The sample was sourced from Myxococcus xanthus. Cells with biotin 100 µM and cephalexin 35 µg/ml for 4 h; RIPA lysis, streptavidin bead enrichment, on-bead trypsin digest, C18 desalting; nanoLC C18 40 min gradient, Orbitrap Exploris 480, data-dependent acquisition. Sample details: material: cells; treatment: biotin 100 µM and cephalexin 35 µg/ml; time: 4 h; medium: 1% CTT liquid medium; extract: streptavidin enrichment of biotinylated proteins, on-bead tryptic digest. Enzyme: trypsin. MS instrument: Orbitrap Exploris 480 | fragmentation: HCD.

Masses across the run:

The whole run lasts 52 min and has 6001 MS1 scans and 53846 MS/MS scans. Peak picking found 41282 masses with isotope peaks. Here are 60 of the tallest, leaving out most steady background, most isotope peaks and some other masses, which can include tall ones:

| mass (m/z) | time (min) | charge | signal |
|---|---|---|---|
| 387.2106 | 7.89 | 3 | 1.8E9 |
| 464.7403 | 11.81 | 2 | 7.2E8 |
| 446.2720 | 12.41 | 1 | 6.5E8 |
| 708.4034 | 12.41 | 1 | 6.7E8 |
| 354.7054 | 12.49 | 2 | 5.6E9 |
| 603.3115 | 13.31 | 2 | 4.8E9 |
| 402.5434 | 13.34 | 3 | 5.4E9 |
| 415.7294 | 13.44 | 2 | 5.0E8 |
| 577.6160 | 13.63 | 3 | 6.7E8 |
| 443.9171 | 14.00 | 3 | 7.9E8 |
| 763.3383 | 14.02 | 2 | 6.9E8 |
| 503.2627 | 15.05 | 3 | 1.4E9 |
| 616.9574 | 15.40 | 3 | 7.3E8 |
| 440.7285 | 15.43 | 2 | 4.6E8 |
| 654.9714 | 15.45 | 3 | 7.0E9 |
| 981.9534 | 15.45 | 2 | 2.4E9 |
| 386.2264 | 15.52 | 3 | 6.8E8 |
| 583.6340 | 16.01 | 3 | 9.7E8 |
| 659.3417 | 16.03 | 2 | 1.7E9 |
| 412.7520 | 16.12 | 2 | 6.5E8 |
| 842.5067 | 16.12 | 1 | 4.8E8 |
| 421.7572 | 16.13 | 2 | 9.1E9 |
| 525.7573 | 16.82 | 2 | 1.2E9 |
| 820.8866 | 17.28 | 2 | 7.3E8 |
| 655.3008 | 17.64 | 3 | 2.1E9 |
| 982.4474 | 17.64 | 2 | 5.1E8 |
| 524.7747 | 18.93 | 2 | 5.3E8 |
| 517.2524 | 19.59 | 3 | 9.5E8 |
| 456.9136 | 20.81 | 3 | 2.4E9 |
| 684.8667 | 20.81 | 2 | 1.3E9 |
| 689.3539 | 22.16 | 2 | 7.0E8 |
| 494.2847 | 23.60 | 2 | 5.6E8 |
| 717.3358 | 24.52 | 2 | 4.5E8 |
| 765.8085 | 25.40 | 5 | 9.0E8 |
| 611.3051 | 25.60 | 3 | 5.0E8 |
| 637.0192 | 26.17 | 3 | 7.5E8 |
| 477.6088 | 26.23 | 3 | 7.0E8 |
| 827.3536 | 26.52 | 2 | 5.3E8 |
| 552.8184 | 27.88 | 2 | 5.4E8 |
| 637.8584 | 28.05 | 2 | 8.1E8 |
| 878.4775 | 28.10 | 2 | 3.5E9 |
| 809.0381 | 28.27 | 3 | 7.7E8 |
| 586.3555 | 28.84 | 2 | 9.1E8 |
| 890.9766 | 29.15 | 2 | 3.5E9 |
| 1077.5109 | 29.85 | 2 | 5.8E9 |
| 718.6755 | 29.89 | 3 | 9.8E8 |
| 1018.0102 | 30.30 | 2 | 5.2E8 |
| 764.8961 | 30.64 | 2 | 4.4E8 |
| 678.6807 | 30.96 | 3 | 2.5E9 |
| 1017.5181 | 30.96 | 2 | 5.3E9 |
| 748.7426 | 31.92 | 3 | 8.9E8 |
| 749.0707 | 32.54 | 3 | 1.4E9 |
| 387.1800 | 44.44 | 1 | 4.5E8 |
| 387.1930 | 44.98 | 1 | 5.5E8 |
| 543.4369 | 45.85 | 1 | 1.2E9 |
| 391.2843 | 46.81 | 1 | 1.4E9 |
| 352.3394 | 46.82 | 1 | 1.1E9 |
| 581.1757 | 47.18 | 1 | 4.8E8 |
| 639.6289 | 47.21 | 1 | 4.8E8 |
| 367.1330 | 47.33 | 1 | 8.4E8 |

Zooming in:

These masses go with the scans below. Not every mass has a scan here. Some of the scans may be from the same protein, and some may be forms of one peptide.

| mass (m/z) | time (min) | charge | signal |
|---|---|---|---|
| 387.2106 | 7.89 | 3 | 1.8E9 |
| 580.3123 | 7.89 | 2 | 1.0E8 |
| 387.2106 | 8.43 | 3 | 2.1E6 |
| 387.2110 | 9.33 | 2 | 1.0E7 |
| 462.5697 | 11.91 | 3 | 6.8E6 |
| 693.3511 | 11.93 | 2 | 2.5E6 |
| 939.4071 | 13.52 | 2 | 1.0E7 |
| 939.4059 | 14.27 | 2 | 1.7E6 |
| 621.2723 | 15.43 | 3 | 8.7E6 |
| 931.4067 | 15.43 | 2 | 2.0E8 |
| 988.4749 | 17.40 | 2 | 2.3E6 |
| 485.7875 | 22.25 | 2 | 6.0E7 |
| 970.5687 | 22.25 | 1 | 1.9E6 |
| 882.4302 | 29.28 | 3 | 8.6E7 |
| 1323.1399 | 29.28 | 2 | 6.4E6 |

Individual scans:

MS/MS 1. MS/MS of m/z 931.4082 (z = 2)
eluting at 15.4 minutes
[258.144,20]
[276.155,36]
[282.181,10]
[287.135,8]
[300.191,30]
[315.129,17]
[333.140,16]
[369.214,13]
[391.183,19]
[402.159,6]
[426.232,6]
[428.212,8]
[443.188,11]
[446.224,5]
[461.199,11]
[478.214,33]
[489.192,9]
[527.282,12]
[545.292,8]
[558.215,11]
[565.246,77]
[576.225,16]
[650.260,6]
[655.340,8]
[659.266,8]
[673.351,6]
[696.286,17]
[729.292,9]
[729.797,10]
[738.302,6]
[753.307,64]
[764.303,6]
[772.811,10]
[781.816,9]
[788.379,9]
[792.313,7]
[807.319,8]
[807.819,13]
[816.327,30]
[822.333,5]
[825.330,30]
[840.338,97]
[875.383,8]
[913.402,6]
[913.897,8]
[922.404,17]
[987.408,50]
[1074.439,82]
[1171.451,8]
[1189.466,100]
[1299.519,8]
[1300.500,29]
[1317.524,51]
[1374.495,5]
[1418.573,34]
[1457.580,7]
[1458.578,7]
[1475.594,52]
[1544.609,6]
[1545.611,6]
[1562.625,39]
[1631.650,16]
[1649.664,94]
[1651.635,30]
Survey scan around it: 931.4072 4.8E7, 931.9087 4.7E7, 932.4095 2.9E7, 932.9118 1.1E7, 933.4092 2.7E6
What it could be:
1) LVSSGTQDSFSGMSSDEK 0.99
What each peak is:
[258.144,20] y2-H2O
[276.155,36] y2
[282.181,10] b3-H2O
[287.135,8] internal GTQ
[300.191,30] b3
[315.129,17] unassigned
[333.140,16] internal SSGT
[369.214,13] b4-H2O
[391.183,19] y3
[402.159,6] internal GTQD
[426.232,6] b5-H2O
[428.212,8] unassigned
[443.188,11] unassigned
[446.224,5] unassigned
[461.199,11] unassigned
[478.214,33] y4
[489.192,9] unassigned
[527.282,12] b6-H2O
[545.292,8] b6
[558.215,11] unassigned
[565.246,77] y5
[576.225,16] unassigned
[650.260,6] y12-H2O 2+
[655.340,8] b7-H2O
[659.266,8] y12 2+
[673.351,6] b7
[696.286,17] y6
[729.292,9] y14-H2O 2+
[729.797,10] y14-H2O 2+ 13C
[738.302,6] y14 2+
[753.307,64] y7
[764.303,6] unassigned
[772.811,10] y15-H2O 2+
[781.816,9] y15 2+
[788.379,9] b8
[792.313,7] unassigned
[807.319,8] unassigned
[807.819,13] unassigned
[816.327,30] y16-H2O 2+
[822.333,5] y8-H2O
[825.330,30] y16 2+
[840.338,97] y8
[875.383,8] unassigned
[913.402,6] unassigned
[913.897,8] unassigned
[922.404,17] precursor-H2O 2+
[987.408,50] y9
[1074.439,82] y10
[1171.451,8] y11-H2O
[1189.466,100] y11
[1299.519,8] y12-H2O
[1300.500,29] y12-NH3
[1317.524,51] y12
[1374.495,5] unassigned
[1418.573,34] y13
[1457.580,7] y14-H2O
[1458.578,7] y14-NH3
[1475.594,52] y14
[1544.609,6] y15-H2O
[1545.611,6] y15-NH3
[1562.625,39] y15
[1631.650,16] y16-H2O
[1649.664,94] y16
[1651.635,30] unassigned

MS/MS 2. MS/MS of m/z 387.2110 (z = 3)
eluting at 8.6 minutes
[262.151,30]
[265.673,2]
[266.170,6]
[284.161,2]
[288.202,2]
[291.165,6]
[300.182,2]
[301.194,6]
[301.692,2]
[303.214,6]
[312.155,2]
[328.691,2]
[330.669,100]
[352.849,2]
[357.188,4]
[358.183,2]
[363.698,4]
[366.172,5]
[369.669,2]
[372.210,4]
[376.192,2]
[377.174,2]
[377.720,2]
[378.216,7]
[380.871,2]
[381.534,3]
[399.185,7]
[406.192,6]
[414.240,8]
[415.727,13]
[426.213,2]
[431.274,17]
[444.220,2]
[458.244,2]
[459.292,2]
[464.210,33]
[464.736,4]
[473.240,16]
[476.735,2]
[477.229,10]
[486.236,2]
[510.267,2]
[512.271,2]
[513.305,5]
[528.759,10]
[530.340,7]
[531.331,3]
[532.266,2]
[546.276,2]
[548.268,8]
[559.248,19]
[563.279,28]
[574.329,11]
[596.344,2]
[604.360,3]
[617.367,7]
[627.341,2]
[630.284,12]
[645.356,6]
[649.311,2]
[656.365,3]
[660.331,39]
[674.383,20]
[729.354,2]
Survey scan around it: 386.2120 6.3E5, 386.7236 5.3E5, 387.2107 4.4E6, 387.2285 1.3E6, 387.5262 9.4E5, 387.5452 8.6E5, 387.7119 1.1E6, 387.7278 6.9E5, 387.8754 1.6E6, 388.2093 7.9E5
What it could be:
1) RAESDAVQKR 0.99
What each peak is:
[262.151,30] unassigned
[265.673,2] y4 2+
[266.170,6] unassigned
[284.161,2] unassigned
[288.202,2] unassigned
[291.165,6] unassigned
[300.182,2] unassigned
[301.194,6] y5 2+
[301.692,2] unassigned
[303.214,6] y2
[312.155,2] unassigned
[328.691,2] unassigned
[330.669,100] unassigned
[352.849,2] unassigned
[357.188,4] b3
[358.183,2] unassigned
[363.698,4] unassigned
[366.172,5] unassigned
[369.669,2] unassigned
[372.210,4] unassigned
[376.192,2] unassigned
[377.174,2] unassigned
[377.720,2] unassigned
[378.216,7] unassigned
[380.871,2] unassigned
[381.534,3] precursor-NH3 3+
[399.185,7] unassigned
[406.192,6] unassigned
[414.240,8] unassigned
[415.727,13] unassigned
[426.213,2] b4-H2O
[431.274,17] y3
[444.220,2] b4
[458.244,2] unassigned
[459.292,2] unassigned
[464.210,33] unassigned
[464.736,4] unassigned
[473.240,16] unassigned
[476.735,2] unassigned
[477.229,10] unassigned
[486.236,2] unassigned
[510.267,2] unassigned
[512.271,2] unassigned
[513.305,5] unassigned
[528.759,10] unassigned
[530.340,7] y4
[531.331,3] unassigned
[532.266,2] unassigned
[546.276,2] unassigned
[548.268,8] unassigned
[559.248,19] b5
[563.279,28] unassigned
[574.329,11] unassigned
[596.344,2] unassigned
[604.360,3] unassigned
[617.367,7] unassigned
[627.341,2] unassigned
[630.284,12] b6
[645.356,6] unassigned
[649.311,2] unassigned
[656.365,3] unassigned
[660.331,39] unassigned
[674.383,20] unassigned
[729.354,2] b7
Likely also present: GKVEVTAADGSK [z=3] - y3 at 291.165, y4 at 406.192, y5 at 477.229, b5 at 513.305, y6 at 548.268, y7 at 649.311

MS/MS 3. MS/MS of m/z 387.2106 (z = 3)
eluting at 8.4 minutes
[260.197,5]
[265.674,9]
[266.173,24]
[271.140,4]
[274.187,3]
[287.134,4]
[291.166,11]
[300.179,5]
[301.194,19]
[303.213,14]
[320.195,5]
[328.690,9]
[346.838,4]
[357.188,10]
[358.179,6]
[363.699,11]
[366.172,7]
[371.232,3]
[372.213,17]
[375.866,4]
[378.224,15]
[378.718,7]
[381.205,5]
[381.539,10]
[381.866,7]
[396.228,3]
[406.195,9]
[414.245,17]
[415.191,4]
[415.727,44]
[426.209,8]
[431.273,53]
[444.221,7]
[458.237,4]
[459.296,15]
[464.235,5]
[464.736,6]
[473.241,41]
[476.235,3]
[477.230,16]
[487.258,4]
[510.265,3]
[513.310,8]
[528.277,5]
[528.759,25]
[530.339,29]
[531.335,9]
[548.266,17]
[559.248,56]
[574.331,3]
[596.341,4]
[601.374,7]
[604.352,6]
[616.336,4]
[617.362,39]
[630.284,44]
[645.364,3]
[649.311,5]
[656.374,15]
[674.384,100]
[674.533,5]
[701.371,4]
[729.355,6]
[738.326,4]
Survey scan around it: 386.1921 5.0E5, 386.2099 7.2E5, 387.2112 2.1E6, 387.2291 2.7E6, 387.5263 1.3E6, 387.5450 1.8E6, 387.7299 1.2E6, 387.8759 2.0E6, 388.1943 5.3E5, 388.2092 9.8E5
The same precursor as scan 2 and at about the same time. Shared peaks include that scan's b5, b6, b7, y2, y3, y4, y4 2+ and y5 2+.
What it could be:
1) RAESDAVQKR 0.99
What each peak is:
[260.197,5] unassigned
[265.674,9] y4 2+
[266.173,24] unassigned
[271.140,4] unassigned
[274.187,3] unassigned
[287.134,4] unassigned
[291.166,11] unassigned
[300.179,5] unassigned
[301.194,19] y5 2+
[303.213,14] y2
[320.195,5] unassigned
[328.690,9] unassigned
[346.838,4] unassigned
[357.188,10] b3
[358.179,6] unassigned
[363.699,11] unassigned
[366.172,7] unassigned
[371.232,3] unassigned
[372.213,17] unassigned
[375.866,4] unassigned
[378.224,15] unassigned
[378.718,7] unassigned
[381.205,5] precursor-H2O 3+
[381.539,10] precursor-NH3 3+
[381.866,7] unassigned
[396.228,3] unassigned
[406.195,9] unassigned
[414.245,17] y3-NH3
[415.191,4] unassigned
[415.727,44] unassigned
[426.209,8] b4-H2O
[431.273,53] y3
[444.221,7] b4
[458.237,4] y8-NH3 2+
[459.296,15] unassigned
[464.235,5] unassigned
[464.736,6] unassigned
[473.241,41] unassigned
[476.235,3] unassigned
[477.230,16] unassigned
[487.258,4] unassigned
[510.265,3] unassigned
[513.310,8] y4-NH3
[528.277,5] unassigned
[528.759,25] unassigned
[530.339,29] y4
[531.335,9] unassigned
[548.266,17] unassigned
[559.248,56] b5
[574.331,3] unassigned
[596.341,4] unassigned
[601.374,7] y5
[604.352,6] unassigned
[616.336,4] unassigned
[617.362,39] unassigned
[630.284,44] b6
[645.364,3] unassigned
[649.311,5] unassigned
[656.374,15] unassigned
[674.384,100] unassigned
[674.533,5] unassigned
[701.371,4] unassigned
[729.355,6] b7
[738.326,4] unassigned
Likely also present: GKVEVTAADGSK [z=3] - y3 at 291.166, y4 at 406.195, y5 at 477.230, y6 at 548.266

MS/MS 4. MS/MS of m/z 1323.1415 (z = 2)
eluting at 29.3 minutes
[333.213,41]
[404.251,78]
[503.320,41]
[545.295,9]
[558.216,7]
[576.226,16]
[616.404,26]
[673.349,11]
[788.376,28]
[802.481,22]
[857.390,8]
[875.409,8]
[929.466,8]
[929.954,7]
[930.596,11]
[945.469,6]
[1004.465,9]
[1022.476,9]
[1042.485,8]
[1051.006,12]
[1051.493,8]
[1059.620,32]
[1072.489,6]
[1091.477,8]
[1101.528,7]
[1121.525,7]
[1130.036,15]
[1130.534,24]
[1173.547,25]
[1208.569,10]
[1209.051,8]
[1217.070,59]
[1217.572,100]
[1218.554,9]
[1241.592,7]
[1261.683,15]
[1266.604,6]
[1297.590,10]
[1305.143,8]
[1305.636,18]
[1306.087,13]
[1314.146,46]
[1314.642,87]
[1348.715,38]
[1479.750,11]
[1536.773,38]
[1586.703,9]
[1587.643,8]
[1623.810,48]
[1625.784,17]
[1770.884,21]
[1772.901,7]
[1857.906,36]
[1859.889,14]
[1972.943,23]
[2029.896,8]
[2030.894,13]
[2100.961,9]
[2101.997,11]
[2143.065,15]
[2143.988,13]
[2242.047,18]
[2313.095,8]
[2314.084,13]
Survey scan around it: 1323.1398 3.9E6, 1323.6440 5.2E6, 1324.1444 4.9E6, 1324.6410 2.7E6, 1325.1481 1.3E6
Compared with scan 1, the neutral mass is about 783.47 Da heavier. Shared peaks include that scan's b6, b7 and b8. Shifted by that mass: scan 1's y2 to 1059.620 (y9 here), y4 to 1261.683 (y11 here), y5 to 1348.715 (y12 here), y6 to 1479.750 (y13 here), y7 to 1536.773 (y14 here).
What it could be:
1) LVSSGTQDSFSGMSSDEKWLVASVK 0.99
What each peak is:
[333.213,41] y3
[404.251,78] y4
[503.320,41] y5
[545.295,9] b6
[558.216,7] unassigned
[576.226,16] unassigned
[616.404,26] y6
[673.349,11] b7
[788.376,28] b8
[802.481,22] y7
[857.390,8] b9-H2O
[875.409,8] b9
[929.466,8] y17 2+
[929.954,7] unassigned
[930.596,11] unassigned
[945.469,6] unassigned
[1004.465,9] b10-H2O
[1022.476,9] b10
[1042.485,8] y19-NH3 2+
[1051.006,12] y19 2+
[1051.493,8] unassigned
[1059.620,32] y9
[1072.489,6] unassigned
[1091.477,8] unassigned
[1101.528,7] y20 2+
[1121.525,7] b21 2+
[1130.036,15] y21 2+
[1130.534,24] y21 2+ 13C
[1173.547,25] y22 2+
[1208.569,10] y23-NH3 2+
[1209.051,8] unassigned
[1217.070,59] y23 2+
[1217.572,100] y23 2+ 13C
[1218.554,9] unassigned
[1241.592,7] b24-NH3 2+
[1261.683,15] y11
[1266.604,6] y24 2+
[1297.590,10] b13
[1305.143,8] unassigned
[1305.636,18] unassigned
[1306.087,13] unassigned
[1314.146,46] precursor-H2O 2+
[1314.642,87] precursor-NH3 2+
[1348.715,38] y12
[1479.750,11] y13
[1536.773,38] y14
[1586.703,9] unassigned
[1587.643,8] unassigned
[1623.810,48] y15
[1625.784,17] unassigned
[1770.884,21] y16
[1772.901,7] unassigned
[1857.906,36] y17
[1859.889,14] unassigned
[1972.943,23] y18
[2029.896,8] b19
[2030.894,13] b19 13C
[2100.961,9] y19
[2101.997,11] unassigned
[2143.065,15] unassigned
[2143.988,13] unassigned
[2242.047,18] b21
[2313.095,8] b22
[2314.084,13] b22 13C

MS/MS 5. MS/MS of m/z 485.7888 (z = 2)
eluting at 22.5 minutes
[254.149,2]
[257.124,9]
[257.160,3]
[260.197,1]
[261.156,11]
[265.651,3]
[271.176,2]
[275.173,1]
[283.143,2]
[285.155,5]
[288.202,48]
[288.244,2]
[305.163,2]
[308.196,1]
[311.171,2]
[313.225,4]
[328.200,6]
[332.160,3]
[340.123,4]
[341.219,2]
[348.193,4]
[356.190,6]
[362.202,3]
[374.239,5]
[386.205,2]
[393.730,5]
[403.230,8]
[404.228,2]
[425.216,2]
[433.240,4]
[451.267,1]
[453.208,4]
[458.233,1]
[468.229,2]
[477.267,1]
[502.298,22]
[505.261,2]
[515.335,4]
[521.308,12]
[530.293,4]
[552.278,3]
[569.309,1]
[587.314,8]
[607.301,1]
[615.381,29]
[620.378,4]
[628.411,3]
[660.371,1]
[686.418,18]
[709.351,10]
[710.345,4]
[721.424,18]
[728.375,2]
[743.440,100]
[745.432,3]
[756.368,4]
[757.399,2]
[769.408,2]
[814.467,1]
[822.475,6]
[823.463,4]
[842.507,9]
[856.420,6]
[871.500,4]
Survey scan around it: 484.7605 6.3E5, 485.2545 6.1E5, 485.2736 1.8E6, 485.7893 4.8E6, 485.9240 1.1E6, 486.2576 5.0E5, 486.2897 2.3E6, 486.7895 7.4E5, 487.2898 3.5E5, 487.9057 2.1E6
What it could be:
1) GAVGAIVDLR 0.99
What each peak is:
[254.149,2] unassigned
[257.124,9] unassigned
[257.160,3] a4
[260.197,1] unassigned
[261.156,11] unassigned
[265.651,3] unassigned
[271.176,2] y2-NH3
[275.173,1] unassigned
[283.143,2] unassigned
[285.155,5] b4
[288.202,48] y2
[288.244,2] unassigned
[305.163,2] unassigned
[308.196,1] y5 2+
[311.171,2] unassigned
[313.225,4] unassigned
[328.200,6] a5
[332.160,3] unassigned
[340.123,4] unassigned
[341.219,2] internal VGAI
[348.193,4] unassigned
[356.190,6] b5
[362.202,3] unassigned
[374.239,5] unassigned
[386.205,2] y3-NH3
[393.730,5] unassigned
[403.230,8] y3
[404.228,2] unassigned
[425.216,2] unassigned
[433.240,4] unassigned
[451.267,1] b6-H2O
[453.208,4] unassigned
[458.233,1] unassigned
[468.229,2] unassigned
[477.267,1] unassigned
[502.298,22] y4
[505.261,2] unassigned
[515.335,4] unassigned
[521.308,12] unassigned
[530.293,4] unassigned
[552.278,3] unassigned
[569.309,1] unassigned
[587.314,8] unassigned
[607.301,1] unassigned
[615.381,29] y5
[620.378,4] unassigned
[628.411,3] unassigned
[660.371,1] unassigned
[686.418,18] y6
[709.351,10] unassigned
[710.345,4] unassigned
[721.424,18] unassigned
[728.375,2] unassigned
[743.440,100] y7
[745.432,3] unassigned
[756.368,4] unassigned
[757.399,2] unassigned
[769.408,2] unassigned
[814.467,1] unassigned
[822.475,6] unassigned
[823.463,4] unassigned
[842.507,9] y8
[856.420,6] unassigned
[871.500,4] unassigned

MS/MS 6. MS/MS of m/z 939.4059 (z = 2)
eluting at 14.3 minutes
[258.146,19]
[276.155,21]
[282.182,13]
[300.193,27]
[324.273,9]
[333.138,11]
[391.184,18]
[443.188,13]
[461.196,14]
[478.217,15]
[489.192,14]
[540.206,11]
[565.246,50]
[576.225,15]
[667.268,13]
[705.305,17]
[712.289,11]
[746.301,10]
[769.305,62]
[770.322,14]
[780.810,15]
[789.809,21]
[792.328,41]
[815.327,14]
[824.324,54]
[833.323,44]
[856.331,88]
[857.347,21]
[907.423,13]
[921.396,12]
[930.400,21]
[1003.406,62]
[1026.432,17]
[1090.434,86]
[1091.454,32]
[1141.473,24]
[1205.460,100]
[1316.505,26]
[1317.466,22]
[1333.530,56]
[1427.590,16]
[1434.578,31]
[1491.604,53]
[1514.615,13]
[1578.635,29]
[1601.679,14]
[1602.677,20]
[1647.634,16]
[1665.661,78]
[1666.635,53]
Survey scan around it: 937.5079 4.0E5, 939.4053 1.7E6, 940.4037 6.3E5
Relative to scan 1, the neutral mass is about 16.00 Da heavier. Shared peaks include scan 1's b3, y2, y3, y4 and y5. Moved by the same mass: scan 1's y6 to 712.289, y7 to 769.305, y8 to 856.331, y9 to 1003.406, y10 to 1090.434.
What it could be:
1) LVSSGTQDSFSGM[Oxidation]SSDEK 0.99
What each peak is:
[258.146,19] y2-H2O
[276.155,21] y2
[282.182,13] b3-H2O
[300.193,27] b3
[324.273,9] unassigned
[333.138,11] unassigned
[391.184,18] y3
[443.188,13] unassigned
[461.196,14] y4-NH3
[478.217,15] y4
[489.192,14] unassigned
[540.206,11] unassigned
[565.246,50] y5
[576.225,15] unassigned
[667.268,13] y12 2+
[705.305,17] y7-CH4SO
[712.289,11] y6
[746.301,10] y14 2+
[769.305,62] y7
[770.322,14] unassigned
[780.810,15] y15-H2O 2+
[789.809,21] y15 2+
[792.328,41] unassigned
[815.327,14] unassigned
[824.324,54] y16-H2O 2+
[833.323,44] y16 2+
[856.331,88] y8
[857.347,21] unassigned
[907.423,13] unassigned
[921.396,12] unassigned
[930.400,21] precursor-H2O 2+
[1003.406,62] y9
[1026.432,17] unassigned
[1090.434,86] y10
[1091.454,32] unassigned
[1141.473,24] y11-CH4SO
[1205.460,100] y11
[1316.505,26] y12-NH3
[1317.466,22] unassigned
[1333.530,56] y12
[1427.590,16] y14-CH4SO
[1434.578,31] y13
[1491.604,53] y14
[1514.615,13] unassigned
[1578.635,29] y15
[1601.679,14] unassigned
[1602.677,20] b16
[1647.634,16] y16-H2O
[1665.661,78] y16
[1666.635,53] unassigned

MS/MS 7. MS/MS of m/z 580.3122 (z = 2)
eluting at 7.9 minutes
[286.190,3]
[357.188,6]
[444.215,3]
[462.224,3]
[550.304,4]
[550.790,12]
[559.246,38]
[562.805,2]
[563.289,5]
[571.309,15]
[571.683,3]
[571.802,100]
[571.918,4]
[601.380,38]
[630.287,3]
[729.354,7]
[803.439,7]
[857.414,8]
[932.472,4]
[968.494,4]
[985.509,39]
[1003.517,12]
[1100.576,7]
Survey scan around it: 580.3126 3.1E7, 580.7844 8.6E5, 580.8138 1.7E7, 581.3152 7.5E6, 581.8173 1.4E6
The same neutral mass as scan 3, in a different charge state. The peaks in common include scan 3's b3, b5, b6, b7 and y5.
What it could be:
1) RAESDAVQKR 0.99
What each peak is:
[286.190,3] y2-NH3
[357.188,6] b3
[444.215,3] unassigned
[462.224,3] unassigned
[550.304,4] unassigned
[550.790,12] unassigned
[559.246,38] b5
[562.805,2] unassigned
[563.289,5] unassigned
[571.309,15] precursor-H2O 2+
[571.683,3] unassigned
[571.802,100] precursor-NH3 2+
[571.918,4] unassigned
[601.380,38] y5
[630.287,3] b6
[729.354,7] b7
[803.439,7] y7
[857.414,8] b8
[932.472,4] y8
[968.494,4] unassigned
[985.509,39] b9
[1003.517,12] y9
[1100.576,7] unassigned

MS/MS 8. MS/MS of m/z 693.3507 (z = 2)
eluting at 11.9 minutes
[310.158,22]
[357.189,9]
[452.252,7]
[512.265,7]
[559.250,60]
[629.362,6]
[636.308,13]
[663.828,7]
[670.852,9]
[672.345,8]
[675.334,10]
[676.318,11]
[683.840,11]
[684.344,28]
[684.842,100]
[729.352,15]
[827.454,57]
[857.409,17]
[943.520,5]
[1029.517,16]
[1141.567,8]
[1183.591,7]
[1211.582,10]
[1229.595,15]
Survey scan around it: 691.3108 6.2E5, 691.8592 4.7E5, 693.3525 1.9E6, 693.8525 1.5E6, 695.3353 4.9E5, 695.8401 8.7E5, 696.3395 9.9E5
Against scan 2, the neutral mass is about 226.08 Da heavier. Recurring here: scan 2's b3, b5 and b7.
What it could be:
1) RAESDAVQK[Biotin]R 0.90
What each peak is:
[310.158,22] unassigned
[357.189,9] b3
[452.252,7] unassigned
[512.265,7] y2-NH3
[559.250,60] b5
[629.362,6] unassigned
[636.308,13] unassigned
[663.828,7] unassigned
[670.852,9] unassigned
[672.345,8] unassigned
[675.334,10] unassigned
[676.318,11] unassigned
[683.840,11] unassigned
[684.344,28] precursor-H2O 2+
[684.842,100] precursor-NH3 2+
[729.352,15] b7
[827.454,57] y5
[857.409,17] b8
[943.520,5] unassigned
[1029.517,16] y7
[1141.567,8] unassigned
[1183.591,7] a9
[1211.582,10] b9
[1229.595,15] y9

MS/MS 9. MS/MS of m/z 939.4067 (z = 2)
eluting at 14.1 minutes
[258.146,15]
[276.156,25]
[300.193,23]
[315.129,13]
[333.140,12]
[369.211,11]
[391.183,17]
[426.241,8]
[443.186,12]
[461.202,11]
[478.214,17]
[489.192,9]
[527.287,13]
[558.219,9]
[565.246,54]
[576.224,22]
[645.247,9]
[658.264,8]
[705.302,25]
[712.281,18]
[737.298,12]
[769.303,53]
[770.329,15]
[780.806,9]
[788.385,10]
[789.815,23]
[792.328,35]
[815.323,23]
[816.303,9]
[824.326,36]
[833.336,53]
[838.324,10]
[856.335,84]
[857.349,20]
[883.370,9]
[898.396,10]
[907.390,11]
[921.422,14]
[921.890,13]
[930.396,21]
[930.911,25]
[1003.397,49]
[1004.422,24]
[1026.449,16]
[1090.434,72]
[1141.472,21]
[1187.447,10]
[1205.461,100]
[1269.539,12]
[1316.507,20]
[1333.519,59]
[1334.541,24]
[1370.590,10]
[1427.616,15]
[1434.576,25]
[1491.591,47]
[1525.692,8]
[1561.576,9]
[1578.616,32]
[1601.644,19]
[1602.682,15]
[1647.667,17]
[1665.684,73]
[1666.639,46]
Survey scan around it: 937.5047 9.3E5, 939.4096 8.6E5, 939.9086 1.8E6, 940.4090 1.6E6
Same precursor as scan 6 and at about the same time. The peaks in common include that scan's y10, y11, y12, y13, y14, y15, y15 2+ and y16 2+.
What it could be:
1) LVSSGTQDSFSGM[Oxidation]SSDEK 0.99
What each peak is:
[258.146,15] y2-H2O
[276.156,25] y2
[300.193,23] b3
[315.129,13] unassigned
[333.140,12] internal SSGT
[369.211,11] b4-H2O
[391.183,17] y3
[426.241,8] unassigned
[443.186,12] unassigned
[461.202,11] unassigned
[478.214,17] y4
[489.192,9] unassigned
[527.287,13] b6-H2O
[558.219,9] unassigned
[565.246,54] y5
[576.224,22] unassigned
[645.247,9] unassigned
[658.264,8] y12-H2O 2+
[705.302,25] y7-CH4SO
[712.281,18] y6
[737.298,12] y14-H2O 2+
[769.303,53] y7
[770.329,15] unassigned
[780.806,9] y15-H2O 2+
[788.385,10] b8
[789.815,23] y15 2+
[792.328,35] unassigned
[815.323,23] unassigned
[816.303,9] unassigned
[824.326,36] y16-H2O 2+
[833.336,53] y16 2+
[838.324,10] y8-H2O
[856.335,84] y8
[857.349,20] unassigned
[883.370,9] unassigned
[898.396,10] unassigned
[907.390,11] unassigned
[921.422,14] unassigned
[921.890,13] unassigned
[930.396,21] precursor-H2O 2+
[930.911,25] unassigned
[1003.397,49] y9
[1004.422,24] unassigned
[1026.449,16] unassigned
[1090.434,72] y10
[1141.472,21] y11-CH4SO
[1187.447,10] y11-H2O
[1205.461,100] y11
[1269.539,12] unassigned
[1316.507,20] y12-NH3
[1333.519,59] y12
[1334.541,24] unassigned
[1370.590,10] unassigned
[1427.616,15] unassigned
[1434.576,25] y13
[1491.591,47] y14
[1525.692,8] unassigned
[1561.576,9] unassigned
[1578.616,32] y15
[1601.644,19] unassigned
[1602.682,15] unassigned
[1647.667,17] unassigned
[1665.684,73] unassigned
[1666.639,46] unassigned

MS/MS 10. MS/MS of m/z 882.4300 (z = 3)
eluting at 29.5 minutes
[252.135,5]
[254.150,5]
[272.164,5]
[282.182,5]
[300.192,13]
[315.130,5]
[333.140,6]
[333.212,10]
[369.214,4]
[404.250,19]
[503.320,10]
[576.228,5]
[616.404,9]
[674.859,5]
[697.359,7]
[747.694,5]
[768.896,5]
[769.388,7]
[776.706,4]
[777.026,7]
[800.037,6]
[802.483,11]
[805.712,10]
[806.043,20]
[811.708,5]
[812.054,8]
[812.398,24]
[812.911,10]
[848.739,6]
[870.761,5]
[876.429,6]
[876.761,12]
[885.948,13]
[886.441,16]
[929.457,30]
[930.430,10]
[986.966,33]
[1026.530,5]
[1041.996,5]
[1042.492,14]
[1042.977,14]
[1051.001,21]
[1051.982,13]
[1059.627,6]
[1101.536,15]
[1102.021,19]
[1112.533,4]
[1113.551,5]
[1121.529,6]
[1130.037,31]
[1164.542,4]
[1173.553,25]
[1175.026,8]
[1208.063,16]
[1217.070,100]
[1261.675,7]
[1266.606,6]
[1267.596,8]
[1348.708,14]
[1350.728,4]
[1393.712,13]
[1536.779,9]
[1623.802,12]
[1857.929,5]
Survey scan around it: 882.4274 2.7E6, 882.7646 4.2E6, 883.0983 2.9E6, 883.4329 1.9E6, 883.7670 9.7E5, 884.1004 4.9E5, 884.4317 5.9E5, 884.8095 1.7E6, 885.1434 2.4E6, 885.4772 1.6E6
The same neutral mass as scan 4, in a different charge state and at about the same time. Recurring here: scan 4's y17, y17 2+, y19 2+, y20 2+, y21 2+, y22 2+, y23 2+ and y24 2+.
What it could be:
1) LVSSGTQDSFSGMSSDEKWLVASVK 0.99
What each peak is:
[252.135,5] unassigned
[254.150,5] unassigned
[272.164,5] unassigned
[282.182,5] b3-H2O
[300.192,13] b3
[315.130,5] unassigned
[333.140,6] internal SSGT
[333.212,10] y3
[369.214,4] b4-H2O
[404.250,19] y4
[503.320,10] y5
[576.228,5] unassigned
[616.404,9] y6
[674.859,5] y12 2+
[697.359,7] unassigned
[747.694,5] unassigned
[768.896,5] y14 2+
[769.388,7] unassigned
[776.706,4] unassigned
[777.026,7] unassigned
[800.037,6] unassigned
[802.483,11] y7
[805.712,10] unassigned
[806.043,20] unassigned
[811.708,5] unassigned
[812.054,8] unassigned
[812.398,24] y15 2+
[812.911,10] unassigned
[848.739,6] unassigned
[870.761,5] unassigned
[876.429,6] precursor-H2O 3+
[876.761,12] precursor-NH3 3+
[885.948,13] y16 2+
[886.441,16] unassigned
[929.457,30] y17 2+
[930.430,10] unassigned
[986.966,33] y18 2+
[1026.530,5] unassigned
[1041.996,5] y19-H2O 2+
[1042.492,14] y19-NH3 2+
[1042.977,14] unassigned
[1051.001,21] y19 2+
[1051.982,13] unassigned
[1059.627,6] y9
[1101.536,15] y20 2+
[1102.021,19] unassigned
[1112.533,4] b21-H2O 2+
[1113.551,5] unassigned
[1121.529,6] b21 2+
[1130.037,31] y21 2+
[1164.542,4] y22-H2O 2+
[1173.553,25] y22 2+
[1175.026,8] unassigned
[1208.063,16] y23-H2O 2+
[1217.070,100] y23 2+
[1261.675,7] y11
[1266.606,6] y24 2+
[1267.596,8] unassigned
[1348.708,14] y12
[1350.728,4] unassigned
[1393.712,13] unassigned
[1536.779,9] y14
[1623.802,12] y15
[1857.929,5] y17

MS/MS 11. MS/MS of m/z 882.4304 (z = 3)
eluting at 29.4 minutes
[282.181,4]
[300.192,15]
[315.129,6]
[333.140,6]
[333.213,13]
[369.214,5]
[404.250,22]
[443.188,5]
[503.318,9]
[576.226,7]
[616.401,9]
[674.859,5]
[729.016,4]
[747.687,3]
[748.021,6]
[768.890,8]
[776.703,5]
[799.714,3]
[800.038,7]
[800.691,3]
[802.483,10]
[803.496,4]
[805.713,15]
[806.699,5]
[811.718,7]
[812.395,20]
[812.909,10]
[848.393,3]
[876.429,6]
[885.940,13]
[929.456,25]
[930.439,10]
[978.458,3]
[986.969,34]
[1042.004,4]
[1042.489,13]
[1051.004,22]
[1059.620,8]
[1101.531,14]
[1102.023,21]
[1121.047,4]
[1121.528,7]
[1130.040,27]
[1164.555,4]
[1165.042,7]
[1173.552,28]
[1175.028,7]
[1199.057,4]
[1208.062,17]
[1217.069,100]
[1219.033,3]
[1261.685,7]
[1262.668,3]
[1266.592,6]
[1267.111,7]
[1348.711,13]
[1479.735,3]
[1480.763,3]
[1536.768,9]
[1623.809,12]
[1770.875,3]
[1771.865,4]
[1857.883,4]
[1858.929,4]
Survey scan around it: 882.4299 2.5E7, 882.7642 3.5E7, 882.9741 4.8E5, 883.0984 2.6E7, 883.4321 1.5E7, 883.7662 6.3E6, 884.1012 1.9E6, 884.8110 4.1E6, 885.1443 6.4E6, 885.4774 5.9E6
The same neutral mass as scan 4, at another charge and at about the same time. Recurring here: that scan's y16, y17 2+, y19 2+, y20 2+, y21 2+, y22 2+, y23 2+ and y24 2+.
What it could be:
1) LVSSGTQDSFSGMSSDEKWLVASVK 0.99
What each peak is:
[282.181,4] b3-H2O
[300.192,15] b3
[315.129,6] unassigned
[333.140,6] internal SSGT
[333.213,13] y3
[369.214,5] b4-H2O
[404.250,22] y4
[443.188,5] unassigned
[503.318,9] y5
[576.226,7] unassigned
[616.401,9] y6
[674.859,5] y12 2+
[729.016,4] unassigned
[747.687,3] unassigned
[748.021,6] unassigned
[768.890,8] y14 2+
[776.703,5] unassigned
[799.714,3] unassigned
[800.038,7] unassigned
[800.691,3] unassigned
[802.483,10] y7
[803.496,4] unassigned
[805.713,15] unassigned
[806.699,5] unassigned
[811.718,7] y23 3+
[812.395,20] unassigned
[812.909,10] unassigned
[848.393,3] unassigned
[876.429,6] precursor-H2O 3+
[885.940,13] y16 2+
[929.456,25] y17 2+
[930.439,10] unassigned
[978.458,3] y18-NH3 2+
[986.969,34] y18 2+
[1042.004,4] y19-H2O 2+
[1042.489,13] y19-NH3 2+
[1051.004,22] y19 2+
[1059.620,8] y9
[1101.531,14] y20 2+
[1102.023,21] unassigned
[1121.047,4] unassigned
[1121.528,7] b21 2+
[1130.040,27] y21 2+
[1164.555,4] y22-H2O 2+
[1165.042,7] y22-NH3 2+
[1173.552,28] y22 2+
[1175.028,7] unassigned
[1199.057,4] unassigned
[1208.062,17] y23-H2O 2+
[1217.069,100] y23 2+
[1219.033,3] unassigned
[1261.685,7] y11
[1262.668,3] unassigned
[1266.592,6] y24 2+
[1267.111,7] unassigned
[1348.711,13] y12
[1479.735,3] y13
[1480.763,3] unassigned
[1536.768,9] y14
[1623.809,12] y15
[1770.875,3] y16
[1771.865,4] y16 13C
[1857.883,4] unassigned
[1858.929,4] unassigned

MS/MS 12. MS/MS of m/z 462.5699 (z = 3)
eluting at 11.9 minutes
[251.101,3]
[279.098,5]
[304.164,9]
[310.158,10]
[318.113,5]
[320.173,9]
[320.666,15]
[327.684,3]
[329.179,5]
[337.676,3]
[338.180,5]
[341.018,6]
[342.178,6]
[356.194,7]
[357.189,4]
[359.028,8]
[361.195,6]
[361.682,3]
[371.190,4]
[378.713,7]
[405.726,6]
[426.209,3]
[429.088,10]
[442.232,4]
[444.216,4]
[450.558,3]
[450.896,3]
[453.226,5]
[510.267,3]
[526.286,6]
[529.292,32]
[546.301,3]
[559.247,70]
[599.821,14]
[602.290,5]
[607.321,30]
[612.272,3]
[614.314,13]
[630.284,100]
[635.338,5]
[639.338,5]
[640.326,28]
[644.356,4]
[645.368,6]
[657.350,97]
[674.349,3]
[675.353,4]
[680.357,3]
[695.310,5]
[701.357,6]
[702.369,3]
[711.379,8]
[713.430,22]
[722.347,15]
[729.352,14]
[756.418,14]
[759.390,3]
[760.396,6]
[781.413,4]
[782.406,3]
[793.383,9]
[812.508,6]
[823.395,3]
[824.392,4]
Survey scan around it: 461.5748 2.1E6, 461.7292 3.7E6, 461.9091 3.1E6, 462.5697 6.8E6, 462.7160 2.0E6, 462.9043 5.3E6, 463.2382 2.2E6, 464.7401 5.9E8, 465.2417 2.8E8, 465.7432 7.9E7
Same neutral mass as scan 8, at another charge and at about the same time. Recurring here: that scan's b3, b5 and b7.
What it could be:
1) RAESDAVQK[Biotin]R 0.90
What each peak is:
[251.101,3] unassigned
[279.098,5] unassigned
[304.164,9] unassigned
[310.158,10] unassigned
[318.113,5] unassigned
[320.173,9] unassigned
[320.666,15] y3-NH3 2+
[327.684,3] unassigned
[329.179,5] y3 2+
[337.676,3] unassigned
[338.180,5] unassigned
[341.018,6] unassigned
[342.178,6] unassigned
[356.194,7] unassigned
[357.189,4] b3
[359.028,8] unassigned
[361.195,6] unassigned
[361.682,3] unassigned
[371.190,4] unassigned
[378.713,7] y4 2+
[405.726,6] unassigned
[426.209,3] b4-H2O
[429.088,10] unassigned
[442.232,4] unassigned
[444.216,4] b4
[450.558,3] unassigned
[450.896,3] unassigned
[453.226,5] unassigned
[510.267,3] unassigned
[526.286,6] unassigned
[529.292,32] y2
[546.301,3] unassigned
[559.247,70] b5
[599.821,14] unassigned
[602.290,5] a6
[607.321,30] unassigned
[612.272,3] b6-H2O
[614.314,13] unassigned
[630.284,100] b6
[635.338,5] unassigned
[639.338,5] y3-H2O
[640.326,28] y3-NH3
[644.356,4] unassigned
[645.368,6] unassigned
[657.350,97] y3
[674.349,3] unassigned
[675.353,4] unassigned
[680.357,3] unassigned
[695.310,5] unassigned
[701.357,6] a7
[702.369,3] unassigned
[711.379,8] unassigned
[713.430,22] unassigned
[722.347,15] unassigned
[729.352,14] b7
[756.418,14] y4
[759.390,3] unassigned
[760.396,6] unassigned
[781.413,4] unassigned
[782.406,3] unassigned
[793.383,9] unassigned
[812.508,6] unassigned
[823.395,3] unassigned
[824.392,4] unassigned

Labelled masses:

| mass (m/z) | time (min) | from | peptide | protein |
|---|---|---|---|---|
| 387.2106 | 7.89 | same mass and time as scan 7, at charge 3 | RAESDAVQKR | diguanylate cyclase (Q1D632) |
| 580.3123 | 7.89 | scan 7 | RAESDAVQKR | diguanylate cyclase (Q1D632) |
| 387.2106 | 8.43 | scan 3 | RAESDAVQKR | diguanylate cyclase (Q1D632) |
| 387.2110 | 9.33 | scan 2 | RAESDAVQKR | diguanylate cyclase (Q1D632) |
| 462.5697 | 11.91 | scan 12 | RAESDAVQK[Biotin]R | diguanylate cyclase (Q1D632) |
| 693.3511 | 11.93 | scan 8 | RAESDAVQK[Biotin]R | diguanylate cyclase (Q1D632) |
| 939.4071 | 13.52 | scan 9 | LVSSGTQDSFSGM[Oxidation]SSDEK | diguanylate cyclase (Q1D632) |
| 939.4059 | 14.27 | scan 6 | LVSSGTQDSFSGM[Oxidation]SSDEK | diguanylate cyclase (Q1D632) |
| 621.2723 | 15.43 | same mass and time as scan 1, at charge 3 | LVSSGTQDSFSGMSSDEK | diguanylate cyclase (Q1D632) |
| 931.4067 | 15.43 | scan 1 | LVSSGTQDSFSGMSSDEK | diguanylate cyclase (Q1D632) |
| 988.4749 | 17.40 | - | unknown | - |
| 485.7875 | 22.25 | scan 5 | GAVGAIVDLR | diguanylate cyclase (Q1D632) |
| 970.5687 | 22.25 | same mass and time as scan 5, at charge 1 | GAVGAIVDLR | diguanylate cyclase (Q1D632) |
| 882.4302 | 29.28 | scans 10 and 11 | LVSSGTQDSFSGMSSDEKWLVASVK | diguanylate cyclase (Q1D632) |
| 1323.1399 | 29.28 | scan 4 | LVSSGTQDSFSGMSSDEKWLVASVK | diguanylate cyclase (Q1D632) |

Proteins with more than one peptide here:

- Scans 1, 2, 3, 4, 5, 6, 7, 8, 9, 10, 11 and 12: 4 peptides of diguanylate cyclase (MXAN_3705, Q1D632). These scans cover residues 58-67, 164-173 and 186-210 of its 710 residues.